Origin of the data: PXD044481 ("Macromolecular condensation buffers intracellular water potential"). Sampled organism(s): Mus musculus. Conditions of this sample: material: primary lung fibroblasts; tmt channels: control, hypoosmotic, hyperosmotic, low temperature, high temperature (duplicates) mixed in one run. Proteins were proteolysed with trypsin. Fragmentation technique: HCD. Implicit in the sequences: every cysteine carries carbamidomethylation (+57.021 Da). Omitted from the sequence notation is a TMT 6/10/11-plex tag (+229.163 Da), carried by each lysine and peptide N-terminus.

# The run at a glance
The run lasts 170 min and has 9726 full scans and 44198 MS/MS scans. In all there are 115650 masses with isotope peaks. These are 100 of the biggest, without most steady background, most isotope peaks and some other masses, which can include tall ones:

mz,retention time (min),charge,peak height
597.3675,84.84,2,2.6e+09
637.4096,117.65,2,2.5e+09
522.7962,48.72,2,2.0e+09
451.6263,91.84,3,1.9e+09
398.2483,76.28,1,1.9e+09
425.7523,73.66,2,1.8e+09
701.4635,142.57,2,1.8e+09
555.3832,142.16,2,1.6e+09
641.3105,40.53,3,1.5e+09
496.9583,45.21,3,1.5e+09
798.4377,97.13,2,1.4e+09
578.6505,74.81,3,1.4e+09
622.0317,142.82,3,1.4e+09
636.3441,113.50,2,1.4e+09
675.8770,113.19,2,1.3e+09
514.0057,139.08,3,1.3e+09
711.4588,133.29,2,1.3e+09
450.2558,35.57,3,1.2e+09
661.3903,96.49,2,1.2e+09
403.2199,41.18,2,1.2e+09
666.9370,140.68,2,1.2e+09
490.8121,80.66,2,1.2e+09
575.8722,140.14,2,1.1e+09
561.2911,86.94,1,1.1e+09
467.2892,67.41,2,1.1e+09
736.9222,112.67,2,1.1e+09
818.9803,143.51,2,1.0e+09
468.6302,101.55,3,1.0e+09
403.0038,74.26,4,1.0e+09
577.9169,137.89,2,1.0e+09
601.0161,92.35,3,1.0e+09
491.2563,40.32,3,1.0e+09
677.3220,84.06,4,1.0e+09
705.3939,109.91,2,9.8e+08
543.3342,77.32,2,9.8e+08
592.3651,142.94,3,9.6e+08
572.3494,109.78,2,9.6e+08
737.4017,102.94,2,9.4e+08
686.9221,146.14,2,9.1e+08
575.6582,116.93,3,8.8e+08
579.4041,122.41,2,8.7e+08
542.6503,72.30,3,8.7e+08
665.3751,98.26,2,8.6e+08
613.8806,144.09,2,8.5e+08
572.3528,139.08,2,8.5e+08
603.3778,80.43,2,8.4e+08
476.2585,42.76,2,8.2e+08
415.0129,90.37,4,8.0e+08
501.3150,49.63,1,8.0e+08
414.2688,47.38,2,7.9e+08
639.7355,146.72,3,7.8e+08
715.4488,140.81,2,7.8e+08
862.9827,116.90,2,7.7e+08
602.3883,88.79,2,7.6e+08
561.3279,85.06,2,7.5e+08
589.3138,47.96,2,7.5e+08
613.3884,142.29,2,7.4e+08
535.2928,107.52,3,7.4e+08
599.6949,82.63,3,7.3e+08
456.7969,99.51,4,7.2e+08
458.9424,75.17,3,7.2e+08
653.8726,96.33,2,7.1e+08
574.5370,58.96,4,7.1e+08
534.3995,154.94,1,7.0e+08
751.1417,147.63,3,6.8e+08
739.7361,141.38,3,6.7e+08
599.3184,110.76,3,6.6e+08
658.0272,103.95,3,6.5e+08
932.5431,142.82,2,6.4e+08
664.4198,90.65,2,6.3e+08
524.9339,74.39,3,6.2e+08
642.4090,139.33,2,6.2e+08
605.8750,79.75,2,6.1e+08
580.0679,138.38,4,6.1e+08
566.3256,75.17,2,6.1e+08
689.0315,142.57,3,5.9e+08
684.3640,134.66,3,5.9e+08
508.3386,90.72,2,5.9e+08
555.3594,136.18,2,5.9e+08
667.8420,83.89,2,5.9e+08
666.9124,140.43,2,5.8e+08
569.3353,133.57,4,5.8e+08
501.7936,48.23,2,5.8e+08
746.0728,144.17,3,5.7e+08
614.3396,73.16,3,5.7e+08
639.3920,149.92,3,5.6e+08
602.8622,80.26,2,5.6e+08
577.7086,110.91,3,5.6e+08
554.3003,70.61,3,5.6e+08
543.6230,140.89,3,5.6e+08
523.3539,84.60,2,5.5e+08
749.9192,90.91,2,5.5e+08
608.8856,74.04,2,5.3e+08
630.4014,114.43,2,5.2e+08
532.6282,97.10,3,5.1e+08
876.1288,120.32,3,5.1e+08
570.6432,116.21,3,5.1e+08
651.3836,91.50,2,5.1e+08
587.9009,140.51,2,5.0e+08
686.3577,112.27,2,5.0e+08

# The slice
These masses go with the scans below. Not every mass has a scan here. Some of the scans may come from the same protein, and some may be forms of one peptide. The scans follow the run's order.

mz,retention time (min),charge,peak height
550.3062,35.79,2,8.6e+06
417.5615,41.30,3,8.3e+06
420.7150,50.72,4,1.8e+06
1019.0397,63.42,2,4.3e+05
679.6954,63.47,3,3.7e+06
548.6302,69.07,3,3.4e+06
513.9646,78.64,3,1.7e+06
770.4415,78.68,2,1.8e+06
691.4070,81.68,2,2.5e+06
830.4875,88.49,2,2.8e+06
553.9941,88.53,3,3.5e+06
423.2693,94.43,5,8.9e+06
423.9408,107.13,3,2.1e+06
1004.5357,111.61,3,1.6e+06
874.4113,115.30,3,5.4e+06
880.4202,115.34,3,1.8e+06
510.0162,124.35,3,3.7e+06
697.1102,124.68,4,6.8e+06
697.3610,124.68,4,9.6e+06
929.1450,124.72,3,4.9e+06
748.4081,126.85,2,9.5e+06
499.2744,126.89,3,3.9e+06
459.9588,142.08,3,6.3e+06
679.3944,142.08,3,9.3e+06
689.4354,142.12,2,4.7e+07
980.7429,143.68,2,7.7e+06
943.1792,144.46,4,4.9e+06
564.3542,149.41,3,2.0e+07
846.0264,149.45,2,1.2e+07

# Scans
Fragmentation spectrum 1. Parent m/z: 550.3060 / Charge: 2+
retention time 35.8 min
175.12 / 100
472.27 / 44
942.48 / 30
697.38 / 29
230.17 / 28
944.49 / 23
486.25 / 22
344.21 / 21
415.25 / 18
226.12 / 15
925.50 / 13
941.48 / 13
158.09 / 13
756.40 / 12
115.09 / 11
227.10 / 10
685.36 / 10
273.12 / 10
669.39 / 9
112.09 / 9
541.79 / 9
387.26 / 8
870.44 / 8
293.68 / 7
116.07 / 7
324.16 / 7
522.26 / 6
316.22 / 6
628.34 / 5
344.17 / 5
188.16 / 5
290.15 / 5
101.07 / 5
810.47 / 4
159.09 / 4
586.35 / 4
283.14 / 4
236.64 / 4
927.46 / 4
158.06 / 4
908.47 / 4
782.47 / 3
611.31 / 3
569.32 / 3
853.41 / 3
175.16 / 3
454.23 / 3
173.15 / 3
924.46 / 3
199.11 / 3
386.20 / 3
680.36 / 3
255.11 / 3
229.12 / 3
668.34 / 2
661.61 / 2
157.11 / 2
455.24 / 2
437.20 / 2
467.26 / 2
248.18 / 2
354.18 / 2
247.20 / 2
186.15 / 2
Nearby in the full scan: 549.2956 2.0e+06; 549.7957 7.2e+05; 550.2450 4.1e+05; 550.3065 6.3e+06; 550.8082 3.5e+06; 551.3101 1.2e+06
Potential peptides:
- NAGPQIDR, very high
Protein: Glycogen debranching enzyme (Agl, F8VPN4)
Fragment assignments: y1 175.12, y2 290.15, y5 628.34, y6 685.36, y7 756.40, b1 344.21, b2 415.25, b3 472.27, b4 569.32, b5 697.38, b6 810.47, b7 925.50, y1-H2O 157.11, y1-NH3 158.09, y2-NH3 273.12, y3-NH3 386.20, y5-NH3 611.31, y6-NH3 668.34, b3-NH3 455.24, b5-NH3 680.36, b7-NH3 908.47, a1 316.22, a2 387.26, a5 669.39, a6 782.47, precursor-NH3++ 541.79, internal-PQ 226.12, internal-ID 229.12, internal-GPQ 283.14, internal-AGPQ 354.18, internal-PQID 454.23, imm Q 101.07, imm R-NH3 112.09, whole tag 230.17

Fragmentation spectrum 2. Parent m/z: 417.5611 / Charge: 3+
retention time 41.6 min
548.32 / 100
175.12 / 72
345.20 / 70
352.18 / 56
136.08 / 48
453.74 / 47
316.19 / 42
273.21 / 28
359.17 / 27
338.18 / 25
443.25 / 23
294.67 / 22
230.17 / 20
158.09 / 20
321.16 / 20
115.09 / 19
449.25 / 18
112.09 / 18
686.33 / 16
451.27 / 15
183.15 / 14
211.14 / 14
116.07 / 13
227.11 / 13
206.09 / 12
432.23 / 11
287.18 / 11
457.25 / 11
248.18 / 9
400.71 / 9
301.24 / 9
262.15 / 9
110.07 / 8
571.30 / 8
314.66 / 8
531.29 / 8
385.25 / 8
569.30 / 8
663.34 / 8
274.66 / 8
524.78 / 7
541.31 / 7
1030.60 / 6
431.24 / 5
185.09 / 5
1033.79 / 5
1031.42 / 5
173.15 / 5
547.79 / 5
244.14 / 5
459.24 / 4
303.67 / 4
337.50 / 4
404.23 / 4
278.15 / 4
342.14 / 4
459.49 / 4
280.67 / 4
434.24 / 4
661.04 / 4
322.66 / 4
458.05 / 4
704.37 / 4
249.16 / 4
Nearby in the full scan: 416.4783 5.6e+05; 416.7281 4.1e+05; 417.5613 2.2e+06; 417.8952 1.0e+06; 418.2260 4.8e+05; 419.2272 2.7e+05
Potential peptides:
- DSRDPLYR, very high
Protein: Nuclear receptor coactivator 5 (Ncoa5, Q91W39)
Fragment assignments: y1 175.12, y2 338.18, y3 451.27, y4 548.32, y4++ 274.66, y5 663.34, y7++ 453.74, b1 345.20, b2 432.23, b3++ 294.67, b4++ 352.18, b5++ 400.71, b6++ 457.25, y1-NH3 158.09, y2-NH3 321.16, y3-NH3 434.24, y4-NH3 531.29, b3-NH3 571.30, b4-NH3 686.33, a2 404.23, internal-PL-CO 183.15, internal-PL 211.14, internal-SR 244.14, internal-SRD 359.17, imm R-NH3 112.09, imm Y 136.08, whole tag 230.17

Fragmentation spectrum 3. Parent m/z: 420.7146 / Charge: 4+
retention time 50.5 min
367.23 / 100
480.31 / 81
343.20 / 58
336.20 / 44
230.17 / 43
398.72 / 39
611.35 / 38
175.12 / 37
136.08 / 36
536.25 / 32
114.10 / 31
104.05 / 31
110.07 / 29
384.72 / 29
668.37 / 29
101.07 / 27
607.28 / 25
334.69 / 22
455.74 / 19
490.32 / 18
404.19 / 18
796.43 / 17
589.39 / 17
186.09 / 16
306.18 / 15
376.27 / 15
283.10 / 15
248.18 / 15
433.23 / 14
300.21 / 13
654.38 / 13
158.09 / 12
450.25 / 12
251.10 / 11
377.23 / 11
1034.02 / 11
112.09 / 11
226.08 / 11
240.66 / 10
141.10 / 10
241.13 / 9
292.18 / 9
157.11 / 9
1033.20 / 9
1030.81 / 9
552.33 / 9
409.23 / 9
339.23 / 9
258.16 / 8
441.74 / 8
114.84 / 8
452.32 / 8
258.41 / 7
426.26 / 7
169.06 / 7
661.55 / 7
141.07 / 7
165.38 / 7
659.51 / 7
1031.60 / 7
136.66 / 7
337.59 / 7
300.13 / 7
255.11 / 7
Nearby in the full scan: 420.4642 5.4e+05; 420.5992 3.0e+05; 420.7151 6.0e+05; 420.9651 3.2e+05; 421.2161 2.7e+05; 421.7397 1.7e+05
Potential peptides:
- HIMGQNVADYM(+15.99)R, high
Protein: Large ribosomal subunit protein uL18 (Rpl5, P47962)
Fragment assignments: y1 175.12, b1 367.23, b2 480.31, b2++ 240.66, b3 611.35, b3++ 306.18, b4 668.37, b4++ 334.69, b5 796.43, b5++ 398.72, b6++ 455.74, y1-H2O 157.11, y1-NH3 158.09, y2-CH4SO 258.16, y4-CH4SO 536.25, y5-CH4SO 607.28, a1 339.23, a2 452.32, internal-GQ 186.09, internal-GQN 300.13, imm Q 101.07, imm M 104.05, imm H 110.07, imm R-NH3 112.09, imm Y 136.08, whole tag 230.17

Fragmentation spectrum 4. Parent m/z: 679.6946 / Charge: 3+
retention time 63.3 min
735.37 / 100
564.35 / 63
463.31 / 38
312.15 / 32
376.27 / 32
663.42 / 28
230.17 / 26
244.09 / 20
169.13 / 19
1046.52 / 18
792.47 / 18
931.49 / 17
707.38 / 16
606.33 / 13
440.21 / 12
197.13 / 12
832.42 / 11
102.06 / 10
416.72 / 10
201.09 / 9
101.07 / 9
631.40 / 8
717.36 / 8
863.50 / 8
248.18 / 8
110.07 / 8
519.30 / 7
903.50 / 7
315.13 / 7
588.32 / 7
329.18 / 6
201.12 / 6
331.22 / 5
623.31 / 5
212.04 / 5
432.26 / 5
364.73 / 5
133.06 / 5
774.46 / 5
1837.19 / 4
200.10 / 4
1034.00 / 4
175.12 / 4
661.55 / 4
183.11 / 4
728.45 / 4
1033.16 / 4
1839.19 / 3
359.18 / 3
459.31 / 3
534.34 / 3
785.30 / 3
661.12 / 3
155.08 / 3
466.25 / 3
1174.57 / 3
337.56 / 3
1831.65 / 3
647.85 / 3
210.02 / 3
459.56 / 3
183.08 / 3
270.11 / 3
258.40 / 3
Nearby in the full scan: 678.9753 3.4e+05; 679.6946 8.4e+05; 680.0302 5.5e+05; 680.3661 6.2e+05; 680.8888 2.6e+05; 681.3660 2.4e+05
Potential peptides:
- TTSSEPVDQAEVTSK, very high
Protein: Pre-mRNA-splicing regulator WTAP (Wtap, Q9ER69)
Fragment assignments: y1 376.27, y2 463.31, y3 564.35, y4 663.42, y5 792.47, y6 863.50, b1 331.22, b2 432.26, b3 519.30, b4 606.33, b5 735.37, b6 832.42, b7 931.49, b8 1046.52, b9 1174.57, y5-H2O 774.46, y11-H2O++ 707.38, b4-H2O 588.32, b5-H2O 717.36, a7 903.50, internal-PV-CO 169.13, internal-AE-H2O 183.08, internal-VT-H2O 183.11, internal-PV 197.13, internal-QA 200.10, internal-AE 201.09, internal-VT 201.12, internal-DQ 244.09, internal-PVD 312.15, internal-DQA 315.13, internal-PVDQ 440.21, imm Q 101.07, imm E 102.06, whole tag 230.17

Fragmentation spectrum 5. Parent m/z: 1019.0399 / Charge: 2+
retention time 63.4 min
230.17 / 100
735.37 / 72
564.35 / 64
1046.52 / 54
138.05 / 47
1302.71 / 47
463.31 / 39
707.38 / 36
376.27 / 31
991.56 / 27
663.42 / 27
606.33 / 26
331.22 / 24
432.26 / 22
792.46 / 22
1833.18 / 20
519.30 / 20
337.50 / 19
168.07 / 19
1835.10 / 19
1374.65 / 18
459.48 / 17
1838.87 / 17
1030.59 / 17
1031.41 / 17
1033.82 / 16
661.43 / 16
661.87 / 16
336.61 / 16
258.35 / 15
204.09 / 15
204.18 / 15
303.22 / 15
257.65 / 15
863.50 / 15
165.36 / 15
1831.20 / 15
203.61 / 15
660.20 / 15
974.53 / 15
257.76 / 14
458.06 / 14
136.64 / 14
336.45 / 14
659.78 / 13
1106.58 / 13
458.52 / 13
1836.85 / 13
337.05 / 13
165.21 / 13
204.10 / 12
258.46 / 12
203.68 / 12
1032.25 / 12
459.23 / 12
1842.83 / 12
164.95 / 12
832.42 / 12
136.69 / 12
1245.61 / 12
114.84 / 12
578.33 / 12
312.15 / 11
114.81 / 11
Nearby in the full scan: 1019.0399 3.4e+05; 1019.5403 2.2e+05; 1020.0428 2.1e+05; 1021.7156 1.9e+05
The same neutral mass as scan 4, at another charge and at about the same time. Recurring here: that scan's b6, b8, y1, y2, y3, y4, y5 and y6.
Potential peptides:
- TTSSEPVDQAEVTSK, very high
Protein: Pre-mRNA-splicing regulator WTAP (Wtap, Q9ER69)
Fragment assignments: y1 376.27, y2 463.31, y3 564.35, y4 663.42, y5 792.46, y6 863.50, y7 991.56, y8 1106.58, y10 1302.71, b1 331.22, b2 432.26, b3 519.30, b4 606.33, b5 735.37, b6 832.42, b8 1046.52, b10 1245.61, b11 1374.65, y7-NH3 974.53, y11-H2O++ 707.38, a1 303.22, a4 578.33, internal-PVD 312.15, whole tag 230.17

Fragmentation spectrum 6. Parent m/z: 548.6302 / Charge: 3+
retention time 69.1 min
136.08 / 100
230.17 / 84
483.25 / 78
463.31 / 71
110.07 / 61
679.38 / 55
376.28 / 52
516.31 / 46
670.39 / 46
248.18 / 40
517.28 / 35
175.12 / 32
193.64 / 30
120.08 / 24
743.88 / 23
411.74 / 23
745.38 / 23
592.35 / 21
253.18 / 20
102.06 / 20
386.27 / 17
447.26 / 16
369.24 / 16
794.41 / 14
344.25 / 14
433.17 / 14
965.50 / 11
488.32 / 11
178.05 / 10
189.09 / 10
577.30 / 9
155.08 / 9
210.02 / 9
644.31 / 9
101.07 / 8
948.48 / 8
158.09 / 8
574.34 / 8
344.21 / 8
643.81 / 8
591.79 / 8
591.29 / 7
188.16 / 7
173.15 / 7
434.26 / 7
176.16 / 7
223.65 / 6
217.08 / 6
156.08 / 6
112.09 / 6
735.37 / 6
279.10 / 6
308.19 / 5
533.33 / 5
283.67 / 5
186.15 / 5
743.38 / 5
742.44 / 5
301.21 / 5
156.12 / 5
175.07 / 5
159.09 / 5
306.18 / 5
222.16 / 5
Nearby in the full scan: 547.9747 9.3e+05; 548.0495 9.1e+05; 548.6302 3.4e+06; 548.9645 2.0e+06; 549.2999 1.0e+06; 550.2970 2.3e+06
Potential peptides:
- RFPGYDSESK, very high
Protein: Large ribosomal subunit protein uL18 (Rpl5, P47962)
Fragment assignments: y1 376.28, y2 463.31, y3 592.35, y4 679.38, y5 794.41, b1 386.27, b1++ 193.64, b4++ 344.21, b6 965.50, b6++ 483.25, b8++ 591.29, y3-H2O 574.34, b2-NH3 516.31, b4-NH3 670.39, b6-NH3 948.48, internal-PG 155.08, internal-SE-CO 189.09, internal-SE 217.08, internal-YD 279.10, internal-PGYD 433.17, imm E 102.06, imm R-NH3 112.09, imm F 120.08, imm Y 136.08, whole tag 230.17, b8++ 13C 591.79

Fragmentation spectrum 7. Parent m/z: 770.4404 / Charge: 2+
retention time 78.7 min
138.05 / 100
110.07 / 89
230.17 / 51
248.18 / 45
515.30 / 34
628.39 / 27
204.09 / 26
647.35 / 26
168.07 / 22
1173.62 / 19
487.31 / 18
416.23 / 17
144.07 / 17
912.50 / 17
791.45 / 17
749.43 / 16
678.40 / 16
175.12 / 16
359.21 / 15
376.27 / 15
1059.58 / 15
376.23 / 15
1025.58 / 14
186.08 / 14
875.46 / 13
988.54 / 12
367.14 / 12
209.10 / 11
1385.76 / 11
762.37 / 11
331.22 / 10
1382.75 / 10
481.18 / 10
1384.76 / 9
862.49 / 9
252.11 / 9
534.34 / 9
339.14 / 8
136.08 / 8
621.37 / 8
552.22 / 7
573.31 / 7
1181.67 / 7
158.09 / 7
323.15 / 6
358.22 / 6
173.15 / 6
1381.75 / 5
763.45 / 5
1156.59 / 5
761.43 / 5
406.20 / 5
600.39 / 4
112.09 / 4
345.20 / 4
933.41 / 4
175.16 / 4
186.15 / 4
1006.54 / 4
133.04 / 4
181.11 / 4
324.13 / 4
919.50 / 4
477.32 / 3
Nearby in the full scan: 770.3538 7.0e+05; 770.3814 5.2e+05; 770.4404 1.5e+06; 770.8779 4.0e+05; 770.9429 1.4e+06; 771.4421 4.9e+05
Potential peptides:
- EGVLYAGSGTK, very high
Protein: DNA-binding protein SMUBP-2 (Ighmbp2, P40694)
Fragment assignments: y1 376.27, y2 477.32, y3 534.34, y4 621.37, y5 678.40, y6 749.43, y7 912.50, y8 1025.58, y10 1181.67, b1 359.21, b2 416.23, b3 515.30, b4 628.39, b5 791.45, b6 862.49, b7 919.50, b8 1006.54, a1 331.22, a3 487.31, a4 600.39, a5 763.45, precursor-H2O++ 761.43, imm Y 136.08, whole tag 230.17

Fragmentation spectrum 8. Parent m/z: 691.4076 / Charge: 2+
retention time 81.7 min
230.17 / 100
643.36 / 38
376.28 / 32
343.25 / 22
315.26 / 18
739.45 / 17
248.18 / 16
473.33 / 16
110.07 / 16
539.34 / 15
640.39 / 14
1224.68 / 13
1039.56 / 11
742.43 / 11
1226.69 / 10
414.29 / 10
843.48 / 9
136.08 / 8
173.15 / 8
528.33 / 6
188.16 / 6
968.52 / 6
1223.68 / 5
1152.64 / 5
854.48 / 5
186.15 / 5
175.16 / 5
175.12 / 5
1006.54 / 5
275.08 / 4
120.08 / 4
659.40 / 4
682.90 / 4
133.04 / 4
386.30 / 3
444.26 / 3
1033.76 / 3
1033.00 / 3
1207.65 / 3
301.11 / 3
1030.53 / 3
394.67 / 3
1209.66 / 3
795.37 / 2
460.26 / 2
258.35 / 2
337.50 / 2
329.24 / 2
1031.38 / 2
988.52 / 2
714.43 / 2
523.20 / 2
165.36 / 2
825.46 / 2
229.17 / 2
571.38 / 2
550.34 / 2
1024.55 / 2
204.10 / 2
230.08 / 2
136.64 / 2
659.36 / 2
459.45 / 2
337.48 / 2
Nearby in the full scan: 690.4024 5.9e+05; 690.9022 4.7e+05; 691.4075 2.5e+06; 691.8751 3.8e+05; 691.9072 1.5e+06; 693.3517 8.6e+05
Potential peptides:
- LANDVTYK, very high
Protein: DNA-binding protein SMUBP-2 (Ighmbp2, P40694)
Fragment assignments: y1 376.28, y2 539.34, y3 640.39, y4 739.45, y5 854.48, y6 968.52, y7 1039.56, b1 343.25, b2 414.29, b3 528.33, b4 643.36, b5 742.43, b6 843.48, b7 1006.54, b6-H2O 825.46, b7-H2O 988.52, a1 315.26, a2 386.30, a5 714.43, precursor-NH3++ 682.90, internal-ND 230.08, internal-AND 301.11, imm Y 136.08, whole tag 230.17

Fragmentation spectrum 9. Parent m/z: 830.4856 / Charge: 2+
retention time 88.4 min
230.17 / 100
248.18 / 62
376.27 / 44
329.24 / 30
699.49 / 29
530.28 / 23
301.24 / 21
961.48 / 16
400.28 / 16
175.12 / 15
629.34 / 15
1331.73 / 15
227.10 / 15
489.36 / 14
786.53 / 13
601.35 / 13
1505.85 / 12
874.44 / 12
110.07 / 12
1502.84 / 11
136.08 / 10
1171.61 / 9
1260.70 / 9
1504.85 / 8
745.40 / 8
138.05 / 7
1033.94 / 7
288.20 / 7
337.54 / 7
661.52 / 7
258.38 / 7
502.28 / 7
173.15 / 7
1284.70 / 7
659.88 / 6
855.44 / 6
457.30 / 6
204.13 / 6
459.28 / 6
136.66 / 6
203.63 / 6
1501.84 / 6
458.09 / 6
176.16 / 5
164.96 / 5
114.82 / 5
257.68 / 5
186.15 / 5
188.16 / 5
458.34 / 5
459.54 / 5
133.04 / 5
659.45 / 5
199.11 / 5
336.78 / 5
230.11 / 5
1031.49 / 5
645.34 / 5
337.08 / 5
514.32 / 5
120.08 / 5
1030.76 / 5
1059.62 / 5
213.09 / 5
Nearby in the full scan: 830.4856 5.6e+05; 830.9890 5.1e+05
Potential peptides:
- VAGGSGSESPLLK, very high
Protein: Phosphatidylserine synthase 2 (Ptdss2, Q9Z1X2)
Fragment assignments: y1 376.27, y2 489.36, y4 699.49, y5 786.53, y8 1059.62, y11 1260.70, y12 1331.73, b1 329.24, b2 400.28, b3 457.30, b4 514.32, b5 601.35, b7 745.40, b8 874.44, b9 961.48, b11 1171.61, b12 1284.70, a1 301.24, whole tag 230.17

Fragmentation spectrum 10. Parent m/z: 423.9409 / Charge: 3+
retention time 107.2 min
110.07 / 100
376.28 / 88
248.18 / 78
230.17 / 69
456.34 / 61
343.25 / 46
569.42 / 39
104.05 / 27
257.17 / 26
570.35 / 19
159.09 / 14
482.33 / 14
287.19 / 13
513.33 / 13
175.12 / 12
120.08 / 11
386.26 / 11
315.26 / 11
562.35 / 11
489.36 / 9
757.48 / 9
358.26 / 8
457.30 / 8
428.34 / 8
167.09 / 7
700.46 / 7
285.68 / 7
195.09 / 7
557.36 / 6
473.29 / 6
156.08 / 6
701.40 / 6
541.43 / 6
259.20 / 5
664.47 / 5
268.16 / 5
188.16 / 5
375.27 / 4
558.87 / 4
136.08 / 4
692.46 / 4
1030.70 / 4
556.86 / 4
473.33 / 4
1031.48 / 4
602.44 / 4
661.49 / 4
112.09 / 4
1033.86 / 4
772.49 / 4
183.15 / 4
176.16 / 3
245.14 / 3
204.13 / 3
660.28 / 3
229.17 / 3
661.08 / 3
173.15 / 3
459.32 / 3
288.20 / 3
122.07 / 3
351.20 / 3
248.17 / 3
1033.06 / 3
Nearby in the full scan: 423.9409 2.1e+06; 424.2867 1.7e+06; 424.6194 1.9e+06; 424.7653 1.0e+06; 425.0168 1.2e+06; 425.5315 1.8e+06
Potential peptides:
- LLLMGHK, very high
Protein: Malignant fibrous histiocytoma-amplified sequence 1 homolog (Mfhas1, Q3V1N1)
Fragment assignments: y1 376.28, y2 513.33, y2++ 257.17, y3 570.35, y3++ 285.68, y4 701.40, y4++ 351.20, b1 343.25, b2 456.34, b3 569.42, b4 700.46, b5 757.48, y1-H2O 358.26, a1 315.26, a2 428.34, a3 541.43, internal-GH-CO 167.09, internal-GH 195.09, imm M 104.05, imm H 110.07, whole tag 230.17

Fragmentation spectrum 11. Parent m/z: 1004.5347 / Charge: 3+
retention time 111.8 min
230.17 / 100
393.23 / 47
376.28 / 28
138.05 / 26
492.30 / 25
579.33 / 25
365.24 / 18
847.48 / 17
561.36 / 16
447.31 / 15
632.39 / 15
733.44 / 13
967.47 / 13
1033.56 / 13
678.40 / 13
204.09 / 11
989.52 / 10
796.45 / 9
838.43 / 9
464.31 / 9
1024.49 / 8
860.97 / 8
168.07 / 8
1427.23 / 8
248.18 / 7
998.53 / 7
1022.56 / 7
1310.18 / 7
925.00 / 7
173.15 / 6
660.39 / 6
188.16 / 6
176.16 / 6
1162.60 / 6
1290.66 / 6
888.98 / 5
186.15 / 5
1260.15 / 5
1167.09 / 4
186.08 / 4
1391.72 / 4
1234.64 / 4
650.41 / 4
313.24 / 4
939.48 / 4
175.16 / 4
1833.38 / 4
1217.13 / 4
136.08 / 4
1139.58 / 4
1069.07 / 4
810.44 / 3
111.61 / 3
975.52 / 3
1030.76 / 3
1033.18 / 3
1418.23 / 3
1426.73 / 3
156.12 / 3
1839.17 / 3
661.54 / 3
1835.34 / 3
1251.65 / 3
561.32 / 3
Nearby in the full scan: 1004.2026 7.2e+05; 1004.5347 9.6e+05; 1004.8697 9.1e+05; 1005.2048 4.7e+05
Potential peptides: none found

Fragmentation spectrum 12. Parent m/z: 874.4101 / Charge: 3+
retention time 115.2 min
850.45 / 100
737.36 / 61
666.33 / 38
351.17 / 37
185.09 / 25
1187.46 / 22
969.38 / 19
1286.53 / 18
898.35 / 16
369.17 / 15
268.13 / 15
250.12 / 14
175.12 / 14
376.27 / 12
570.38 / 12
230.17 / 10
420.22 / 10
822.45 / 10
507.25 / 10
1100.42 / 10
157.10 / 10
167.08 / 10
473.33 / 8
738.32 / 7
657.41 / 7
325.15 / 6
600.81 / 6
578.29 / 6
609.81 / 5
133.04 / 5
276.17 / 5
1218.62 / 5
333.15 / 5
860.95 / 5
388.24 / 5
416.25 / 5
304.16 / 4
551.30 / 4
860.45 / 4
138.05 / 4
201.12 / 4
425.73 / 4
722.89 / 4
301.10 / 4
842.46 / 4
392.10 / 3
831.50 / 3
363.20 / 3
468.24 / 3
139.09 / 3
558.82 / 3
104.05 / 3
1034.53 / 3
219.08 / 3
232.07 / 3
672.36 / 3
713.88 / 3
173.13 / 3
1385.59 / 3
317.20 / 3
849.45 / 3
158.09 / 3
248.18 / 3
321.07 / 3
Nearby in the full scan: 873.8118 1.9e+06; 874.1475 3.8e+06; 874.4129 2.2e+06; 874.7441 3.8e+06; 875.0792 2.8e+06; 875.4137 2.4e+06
Potential peptides:
- SAYDALPSTTVVSMACCASGSTR, very high
Protein: Glycogen debranching enzyme (Agl, F8VPN4)
Fragment assignments: y1 175.12, y2 276.17, y3 363.20, y4 420.22, y5 507.25, y6 578.29, y7 738.32, y8 898.35, y9 969.38, y10 1100.42, y11 1187.46, y12 1286.53, y13 1385.59, b1 317.20, b2 388.24, b3 551.30, b4 666.33, b5 737.36, b6 850.45, b8 1034.53, y1-NH3 158.09, b10-H2O 1218.62, a6 822.45, internal-PS-CO 157.10, internal-PS-H2O 167.08, internal-TV-CO 173.13, internal-PS 185.09, internal-TV 201.12, internal-SM 219.08, internal-AC 232.07, internal-CC 321.07, internal-ACC 392.10, imm M 104.05, imm C(cam) 133.04, whole tag 230.17

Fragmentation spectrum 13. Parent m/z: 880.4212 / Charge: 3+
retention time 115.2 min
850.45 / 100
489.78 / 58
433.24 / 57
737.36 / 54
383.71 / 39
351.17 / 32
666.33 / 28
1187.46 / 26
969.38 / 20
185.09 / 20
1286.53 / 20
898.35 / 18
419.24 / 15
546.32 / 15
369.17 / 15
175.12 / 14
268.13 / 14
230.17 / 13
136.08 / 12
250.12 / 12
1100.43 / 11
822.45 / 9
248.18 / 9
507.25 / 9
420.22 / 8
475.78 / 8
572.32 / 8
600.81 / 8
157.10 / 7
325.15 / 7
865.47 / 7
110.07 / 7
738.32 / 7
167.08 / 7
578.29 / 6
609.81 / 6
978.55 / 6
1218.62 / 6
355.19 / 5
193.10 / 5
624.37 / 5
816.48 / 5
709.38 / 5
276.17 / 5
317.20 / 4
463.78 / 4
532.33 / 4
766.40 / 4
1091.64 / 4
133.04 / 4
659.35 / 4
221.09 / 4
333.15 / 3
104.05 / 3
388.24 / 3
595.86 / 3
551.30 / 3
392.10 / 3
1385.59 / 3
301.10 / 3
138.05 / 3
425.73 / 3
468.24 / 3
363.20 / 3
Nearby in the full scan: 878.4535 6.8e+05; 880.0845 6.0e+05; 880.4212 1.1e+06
Potential peptides:
- SAYDALP(+15.99)STTVVSMACCASGSTR as its M+2 isotope, high
Protein: Glycogen debranching enzyme (Agl, F8VPN4)
Fragment assignments: y1 175.12, y2 276.17, y3 363.20, y4 420.22, y5 507.25, y6 578.29, y7 738.32, y8 898.35, y9 969.38, y10 1100.43, y11 1187.46, y12 1286.53, y13 1385.59, b1 317.20, b2 388.24, b3 551.30, b4 666.33, b5 737.36, b6 850.45, a6 822.45, internal-ACC 392.10, imm M 104.05, imm C(cam) 133.04, imm Y 136.08, whole tag 230.17

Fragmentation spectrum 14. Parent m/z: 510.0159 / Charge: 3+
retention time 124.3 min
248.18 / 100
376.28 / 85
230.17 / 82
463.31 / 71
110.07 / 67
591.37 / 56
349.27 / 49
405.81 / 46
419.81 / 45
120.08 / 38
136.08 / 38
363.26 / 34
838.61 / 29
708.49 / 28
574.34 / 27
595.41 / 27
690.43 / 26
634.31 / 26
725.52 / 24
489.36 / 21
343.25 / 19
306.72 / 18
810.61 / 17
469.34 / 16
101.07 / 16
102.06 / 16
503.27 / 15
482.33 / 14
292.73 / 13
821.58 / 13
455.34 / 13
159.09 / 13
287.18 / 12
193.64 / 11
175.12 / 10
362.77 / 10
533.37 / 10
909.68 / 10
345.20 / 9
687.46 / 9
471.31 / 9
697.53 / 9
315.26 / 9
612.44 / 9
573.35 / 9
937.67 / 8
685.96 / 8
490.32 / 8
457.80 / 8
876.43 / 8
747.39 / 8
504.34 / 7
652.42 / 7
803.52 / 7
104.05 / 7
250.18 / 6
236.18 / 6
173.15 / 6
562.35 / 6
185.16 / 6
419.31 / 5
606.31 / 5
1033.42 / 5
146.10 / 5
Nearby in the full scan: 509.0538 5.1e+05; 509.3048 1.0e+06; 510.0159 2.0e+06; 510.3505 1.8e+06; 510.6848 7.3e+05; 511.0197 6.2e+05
Potential peptides:
- RLLLLVQSK, very high
Protein: Nucleolar protein 3 (Nol3, Q9D1X0)
Fragment assignments: y1 376.28, y2 463.31, y3 591.37, y4 690.43, y5 803.52, b1++ 193.64, b2++ 250.18, b3 612.44, b3++ 306.72, b4 725.52, b4++ 363.26, b5 838.61, b5++ 419.81, b6 937.67, b6++ 469.34, b7++ 533.37, y3-H2O 573.35, y3-NH3 574.34, y3-H2O++ 287.18, b2-NH3 482.33, b3-NH3 595.41, b4-NH3 708.49, b5-NH3 821.58, a4 697.53, a5 810.61, a6 909.68, precursor-NH3+++ 504.34, imm Q 101.07, whole tag 230.17
Probably mixed in: DSAMLEYLK (3+), giving y2 489.36, b3 503.27, b4 634.31, y3 652.42, b5 747.39, b6 876.43

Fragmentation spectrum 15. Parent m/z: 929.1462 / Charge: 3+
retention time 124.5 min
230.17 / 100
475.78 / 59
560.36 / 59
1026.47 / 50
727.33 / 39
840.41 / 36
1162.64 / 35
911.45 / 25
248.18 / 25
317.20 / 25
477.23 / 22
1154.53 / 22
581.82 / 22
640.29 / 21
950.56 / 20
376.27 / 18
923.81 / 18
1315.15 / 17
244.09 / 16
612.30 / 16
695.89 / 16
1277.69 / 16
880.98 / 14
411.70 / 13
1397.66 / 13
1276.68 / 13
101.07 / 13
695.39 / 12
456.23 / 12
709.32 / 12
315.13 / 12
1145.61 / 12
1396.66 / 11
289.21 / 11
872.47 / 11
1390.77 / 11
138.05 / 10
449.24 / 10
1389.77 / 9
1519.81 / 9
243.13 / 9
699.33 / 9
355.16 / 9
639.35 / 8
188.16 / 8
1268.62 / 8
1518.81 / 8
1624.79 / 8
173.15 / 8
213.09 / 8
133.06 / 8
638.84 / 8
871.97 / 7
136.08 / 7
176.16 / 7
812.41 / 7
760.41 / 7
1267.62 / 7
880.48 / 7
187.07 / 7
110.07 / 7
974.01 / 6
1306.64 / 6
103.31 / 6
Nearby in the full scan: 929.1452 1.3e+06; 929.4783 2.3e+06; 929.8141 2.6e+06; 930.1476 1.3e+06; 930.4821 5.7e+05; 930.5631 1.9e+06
Potential peptides:
- SCYSLADQLELNPDFSRPSK, very high
Protein: Glycogen debranching enzyme (Agl, F8VPN4)
Fragment assignments: y1 376.27, y3 560.36, y6 950.56, y6++ 475.78, y8 1162.64, y8++ 581.82, y9 1276.68, y9++ 638.84, y10 1389.77, y10++ 695.39, y11 1518.81, y13++ 880.48, b1 317.20, b2 477.23, b3 640.29, b4 727.33, b5 840.41, b6 911.45, b7 1026.47, b8 1154.53, b9 1267.62, b10 1396.66, y8-NH3 1145.61, y13-NH3++ 871.97, b4-H2O 709.32, a1 289.21, a2 449.24, a3 612.30, a4 699.33, a5 812.41, internal-AD 187.07, internal-PD 213.09, internal-LE 243.13, internal-DQ 244.09, internal-ADQ 315.13, imm Q 101.07, imm Y 136.08, whole tag 230.17, y9++ 13C 639.35, y10++ 13C 695.89, y13-NH3++ 13C 872.47, y13++ 13C 880.98, b9 13C 1268.62, y9 13C 1277.69, y10 13C 1390.77, b10 13C 1397.66, y11 13C 1519.81

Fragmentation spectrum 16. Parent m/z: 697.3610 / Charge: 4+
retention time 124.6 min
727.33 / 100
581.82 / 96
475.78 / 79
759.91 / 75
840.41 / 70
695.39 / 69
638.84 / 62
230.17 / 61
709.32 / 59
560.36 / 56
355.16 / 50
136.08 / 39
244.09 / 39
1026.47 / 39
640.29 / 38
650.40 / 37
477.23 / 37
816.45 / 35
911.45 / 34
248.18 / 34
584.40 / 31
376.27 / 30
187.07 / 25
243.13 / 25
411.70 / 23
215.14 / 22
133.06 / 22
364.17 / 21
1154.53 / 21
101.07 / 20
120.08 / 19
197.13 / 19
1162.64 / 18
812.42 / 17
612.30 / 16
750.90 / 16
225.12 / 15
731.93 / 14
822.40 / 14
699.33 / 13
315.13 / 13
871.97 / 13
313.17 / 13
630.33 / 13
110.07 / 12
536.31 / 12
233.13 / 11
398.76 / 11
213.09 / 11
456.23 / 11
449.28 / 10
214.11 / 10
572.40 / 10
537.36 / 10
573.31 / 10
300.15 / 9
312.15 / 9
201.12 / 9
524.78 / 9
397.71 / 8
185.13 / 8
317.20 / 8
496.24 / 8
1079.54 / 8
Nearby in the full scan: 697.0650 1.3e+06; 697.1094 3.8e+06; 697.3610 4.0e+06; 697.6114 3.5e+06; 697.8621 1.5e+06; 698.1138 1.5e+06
Potential peptides:
- SCYSLADQLELNPDFSRPSK as its M+1 isotope, very high
Protein: Glycogen debranching enzyme (Agl, F8VPN4)
Fragment assignments: y1 376.27, y3 560.36, y6++ 475.78, y8 1162.64, y8++ 581.82, y9++ 638.84, y10++ 695.39, y11++ 759.91, y12++ 816.45, b1 317.20, b2 477.23, b3 640.29, b4 727.33, b5 840.41, b6 911.45, b7 1026.47, b8 1154.53, y7-NH3++ 524.78, y8-NH3++ 573.31, y9-NH3++ 630.33, y11-H2O++ 750.90, y13-NH3++ 871.97, b4-H2O 709.32, b5-H2O 822.40, a3 612.30, a4 699.33, a5 812.42, internal-LA 185.13, internal-AD 187.07, internal-SL 201.12, internal-PD 213.09, internal-LE-CO 215.14, internal-LE-H2O 225.12, internal-LE 243.13, internal-DQ 244.09, internal-LAD 300.15, internal-ADQ 315.13, imm Q 101.07, imm F 120.08, imm Y 136.08, whole tag 230.17

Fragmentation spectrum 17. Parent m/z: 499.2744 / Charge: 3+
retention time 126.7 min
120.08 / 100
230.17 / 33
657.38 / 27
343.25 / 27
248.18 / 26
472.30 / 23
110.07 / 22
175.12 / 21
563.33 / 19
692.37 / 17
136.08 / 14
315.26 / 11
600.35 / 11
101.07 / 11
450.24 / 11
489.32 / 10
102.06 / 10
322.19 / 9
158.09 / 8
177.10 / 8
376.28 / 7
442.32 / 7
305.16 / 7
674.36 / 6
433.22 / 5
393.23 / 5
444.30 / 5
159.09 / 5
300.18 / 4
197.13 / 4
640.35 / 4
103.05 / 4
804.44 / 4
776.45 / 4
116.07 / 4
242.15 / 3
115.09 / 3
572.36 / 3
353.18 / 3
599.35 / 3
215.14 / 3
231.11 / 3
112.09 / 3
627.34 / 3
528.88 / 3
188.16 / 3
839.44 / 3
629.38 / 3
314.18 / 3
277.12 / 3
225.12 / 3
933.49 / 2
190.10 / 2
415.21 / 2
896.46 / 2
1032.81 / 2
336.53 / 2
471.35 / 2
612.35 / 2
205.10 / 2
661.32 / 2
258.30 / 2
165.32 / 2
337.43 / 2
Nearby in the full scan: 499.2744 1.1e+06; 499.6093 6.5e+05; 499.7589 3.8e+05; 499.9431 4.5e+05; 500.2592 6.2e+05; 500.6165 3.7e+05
Potential peptides:
- LEQGFELQFR, very high
Protein: Glycogen debranching enzyme (Agl, F8VPN4)
Fragment assignments: y1 175.12, y2 322.19, y3 450.24, y4 563.33, y5 692.37, y6 839.44, y7 896.46, b1 343.25, b2 472.30, b3 600.35, b4 657.38, b5 804.44, b6 933.49, y1-NH3 158.09, y2-NH3 305.16, y3-NH3 433.22, y5-H2O 674.36, b4-NH3 640.35, a1 315.26, a2 444.30, a3 572.36, a4 629.38, a5 776.45, internal-GF-CO 177.10, internal-GF 205.10, internal-LQ 242.15, internal-FE 277.12, imm Q 101.07, imm E 102.06, imm R-NH3 112.09, imm F 120.08, whole tag 230.17

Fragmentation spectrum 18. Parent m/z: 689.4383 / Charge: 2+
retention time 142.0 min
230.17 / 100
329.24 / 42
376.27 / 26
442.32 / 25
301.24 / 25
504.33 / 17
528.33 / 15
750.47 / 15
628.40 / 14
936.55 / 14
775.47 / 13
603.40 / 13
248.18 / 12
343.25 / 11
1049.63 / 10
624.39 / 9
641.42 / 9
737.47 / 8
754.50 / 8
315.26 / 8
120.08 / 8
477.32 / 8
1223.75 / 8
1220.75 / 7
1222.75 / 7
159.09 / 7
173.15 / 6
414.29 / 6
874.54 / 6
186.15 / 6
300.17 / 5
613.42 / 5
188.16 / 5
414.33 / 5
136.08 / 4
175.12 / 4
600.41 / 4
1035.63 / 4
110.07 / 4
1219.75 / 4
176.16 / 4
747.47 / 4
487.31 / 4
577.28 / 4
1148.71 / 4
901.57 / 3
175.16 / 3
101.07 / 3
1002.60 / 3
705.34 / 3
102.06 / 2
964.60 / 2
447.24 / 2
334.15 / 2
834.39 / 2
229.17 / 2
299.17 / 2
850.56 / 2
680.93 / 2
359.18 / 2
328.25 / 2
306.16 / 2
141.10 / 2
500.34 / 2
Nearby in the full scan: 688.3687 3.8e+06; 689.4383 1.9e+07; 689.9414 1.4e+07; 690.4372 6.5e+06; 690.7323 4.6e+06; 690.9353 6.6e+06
Potential peptides:
- VIWFVQK, very high
Protein: Semaphorin-3E (Sema3e, P70275)
Fragment assignments: y1 376.27, y2 504.33, y3 603.40, y4 750.47, y5 936.55, y6 1049.63, b1 329.24, b2 442.32, b3 628.40, b4 775.47, b5 874.54, b6 1002.60, y2-NH3 487.31, a1 301.24, a2 414.33, a3 600.41, a4 747.47, internal-IW 300.17, internal-WF-CO 306.16, internal-WF 334.15, internal-IWF 447.24, imm Q 101.07, imm F 120.08, imm W 159.09, whole tag 230.17
Probably mixed in: LANILFTK (2+), giving b2 414.29, y2 477.32, b3 528.33, y3 624.39, b4 641.42, y4 737.47, b5 754.50, y5 850.56, b6 901.57, y6 964.60, y7 1035.63

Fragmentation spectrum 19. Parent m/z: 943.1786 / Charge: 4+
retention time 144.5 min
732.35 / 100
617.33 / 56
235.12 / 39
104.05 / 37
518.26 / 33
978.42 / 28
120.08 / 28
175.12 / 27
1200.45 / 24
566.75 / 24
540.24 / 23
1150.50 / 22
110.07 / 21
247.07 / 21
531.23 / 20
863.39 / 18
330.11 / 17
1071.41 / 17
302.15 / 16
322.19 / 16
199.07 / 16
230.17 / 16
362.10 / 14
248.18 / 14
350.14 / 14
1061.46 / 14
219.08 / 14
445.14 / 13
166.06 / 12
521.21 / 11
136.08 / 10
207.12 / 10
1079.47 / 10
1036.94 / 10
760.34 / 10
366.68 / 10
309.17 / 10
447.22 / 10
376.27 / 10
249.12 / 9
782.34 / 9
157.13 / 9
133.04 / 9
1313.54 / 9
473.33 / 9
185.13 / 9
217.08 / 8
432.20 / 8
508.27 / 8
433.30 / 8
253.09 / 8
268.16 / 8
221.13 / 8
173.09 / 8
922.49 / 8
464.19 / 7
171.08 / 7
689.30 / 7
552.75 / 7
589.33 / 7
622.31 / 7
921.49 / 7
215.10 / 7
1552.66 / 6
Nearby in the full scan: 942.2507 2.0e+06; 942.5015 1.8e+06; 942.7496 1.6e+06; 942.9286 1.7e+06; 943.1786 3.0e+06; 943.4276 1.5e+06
Potential peptides:
- GCAVDMDTALATFIPHDNGPAAIEECCNWFR as its M+2 isotope, very high
Protein: Glycogen debranching enzyme (Agl, F8VPN4)
Fragment assignments: y1 175.12, y2 322.19, y3 508.27, y4 622.31, y5 782.34, y7 1071.41, y8 1200.45, y9 1313.54, y12 1552.66, y17++ 1036.94, b2 447.22, b3 518.26, b4 617.33, b5 732.35, b6 863.39, b7 978.42, b8 1079.47, b9 1150.50, b8-H2O 1061.46, a4 589.33, internal-AL-CO 157.13, internal-TA 173.09, internal-AL 185.13, internal-DT-H2O 199.07, internal-PH-CO 207.12, internal-VD 215.10, internal-DT 217.08, internal-DM-CO 219.08, internal-TF-CO 221.13, internal-PH 235.12, internal-DM 247.07, internal-TF 249.12, internal-HD 253.09, internal-PHD 350.14, internal-DMD 362.10, internal-PHDN 464.19, internal-PHDNG 521.21, imm M 104.05, imm H 110.07, imm F 120.08, imm C(cam) 133.04, whole tag 230.17

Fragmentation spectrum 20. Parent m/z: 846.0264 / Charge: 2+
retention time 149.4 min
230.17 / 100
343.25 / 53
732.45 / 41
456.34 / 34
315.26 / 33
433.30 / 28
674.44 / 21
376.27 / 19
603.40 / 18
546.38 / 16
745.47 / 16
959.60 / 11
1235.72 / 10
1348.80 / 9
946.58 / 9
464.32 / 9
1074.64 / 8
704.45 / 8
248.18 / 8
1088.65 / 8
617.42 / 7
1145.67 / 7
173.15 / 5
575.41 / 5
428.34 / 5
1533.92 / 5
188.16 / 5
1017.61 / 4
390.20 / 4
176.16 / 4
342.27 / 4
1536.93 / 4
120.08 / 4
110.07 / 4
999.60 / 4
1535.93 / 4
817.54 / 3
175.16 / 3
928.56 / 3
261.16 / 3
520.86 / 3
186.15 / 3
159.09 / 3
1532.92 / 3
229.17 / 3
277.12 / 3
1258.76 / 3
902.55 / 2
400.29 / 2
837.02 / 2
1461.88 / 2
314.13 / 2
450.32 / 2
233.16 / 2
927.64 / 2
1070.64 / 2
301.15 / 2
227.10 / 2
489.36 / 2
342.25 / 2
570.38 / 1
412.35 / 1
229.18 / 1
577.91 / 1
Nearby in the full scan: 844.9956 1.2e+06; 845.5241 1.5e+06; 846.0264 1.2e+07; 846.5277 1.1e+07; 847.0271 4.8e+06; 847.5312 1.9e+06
Potential peptides:
- ILFEITAGALGK, very high
Protein: Charged multivesicular body protein 3 (Chmp3, Q9CQ10)
Fragment assignments: y1 376.27, y2 433.30, y3 546.38, y4 617.42, y5 674.44, y6 745.47, y8 959.60, y9 1088.65, y10 1235.72, y11 1348.80, b1 343.25, b2 456.34, b3 603.40, b4 732.45, b6 946.58, b7 1017.61, b8 1074.64, b9 1145.67, b10 1258.76, y9-H2O 1070.64, b6-H2O 928.56, b7-H2O 999.60, a1 315.26, a2 428.34, a3 575.41, a4 704.45, precursor-H2O++ 837.02, internal-LF-CO 233.16, internal-LF 261.16, internal-FE 277.12, internal-TAGA 301.15, internal-LFE 390.20, imm F 120.08, whole tag 230.17

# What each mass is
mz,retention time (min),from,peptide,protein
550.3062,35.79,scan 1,NAGPQIDR,Agl
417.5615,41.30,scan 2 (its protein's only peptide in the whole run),DSRDPLYR,Ncoa5 (rests on one peptide)
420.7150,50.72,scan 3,HIMGQNVADYM(+15.99)R,Rpl5
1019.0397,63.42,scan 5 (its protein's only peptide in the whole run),TTSSEPVDQAEVTSK,Wtap (rests on one peptide)
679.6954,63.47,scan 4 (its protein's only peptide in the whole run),TTSSEPVDQAEVTSK,Wtap (rests on one peptide)
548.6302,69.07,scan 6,RFPGYDSESK,Rpl5
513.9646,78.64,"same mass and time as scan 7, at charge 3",EGVLYAGSGTK,Ighmbp2
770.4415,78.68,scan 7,EGVLYAGSGTK,Ighmbp2
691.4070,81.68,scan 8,LANDVTYK,Ighmbp2
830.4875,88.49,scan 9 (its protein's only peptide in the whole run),VAGGSGSESPLLK,Ptdss2 (rests on one peptide)
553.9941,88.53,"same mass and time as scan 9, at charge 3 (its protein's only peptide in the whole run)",VAGGSGSESPLLK,Ptdss2 (rests on one peptide)
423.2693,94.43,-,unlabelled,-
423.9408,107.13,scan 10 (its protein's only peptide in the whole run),LLLMGHK,Mfhas1 (rests on one peptide)
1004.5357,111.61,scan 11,unlabelled,-
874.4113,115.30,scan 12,SAYDALPSTTVVSMACCASGSTR,Agl
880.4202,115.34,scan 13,SAYDALP(+15.99)STTVVSMACCASGSTR as its M+2 isotope,Agl
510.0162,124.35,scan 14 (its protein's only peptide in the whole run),RLLLLVQSK,Nol3 (rests on one peptide)
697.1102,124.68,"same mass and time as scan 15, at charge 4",SCYSLADQLELNPDFSRPSK,Agl
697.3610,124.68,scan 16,SCYSLADQLELNPDFSRPSK as its M+1 isotope,Agl
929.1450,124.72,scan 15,SCYSLADQLELNPDFSRPSK,Agl
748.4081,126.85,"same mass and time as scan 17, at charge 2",LEQGFELQFR,Agl
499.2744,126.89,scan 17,LEQGFELQFR,Agl
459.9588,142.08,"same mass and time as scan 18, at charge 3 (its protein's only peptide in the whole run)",VIWFVQK,Sema3e (rests on one peptide)
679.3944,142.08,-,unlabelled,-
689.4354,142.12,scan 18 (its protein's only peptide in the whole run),VIWFVQK,Sema3e (rests on one peptide)
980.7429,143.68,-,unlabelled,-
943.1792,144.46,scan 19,GCAVDMDTALATFIPHDNGPAAIEECCNWFR as its M+2 isotope,Agl
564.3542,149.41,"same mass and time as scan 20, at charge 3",ILFEITAGALGK,Chmp3
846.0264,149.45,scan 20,ILFEITAGALGK,Chmp3

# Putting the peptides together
- Scans 1, 12, 13, 15, 16, 17 and 19: 5 peptides of Glycogen debranching enzyme (Agl, F8VPN4). These scans cover residues 25-34, 171-190, 345-375, 636-658 and 1221-1228 of its 1532 residues.
- Scans 3 and 6: 2 peptides of Large ribosomal subunit protein uL18 (Rpl5, P47962). These scans cover residues 179-188 and 198-209 of its 297 residues.
- Scans 7 and 8: 2 peptides of DNA-binding protein SMUBP-2 (Ighmbp2, P40694). These scans cover residues 138-145 and 945-955 of its 993 residues.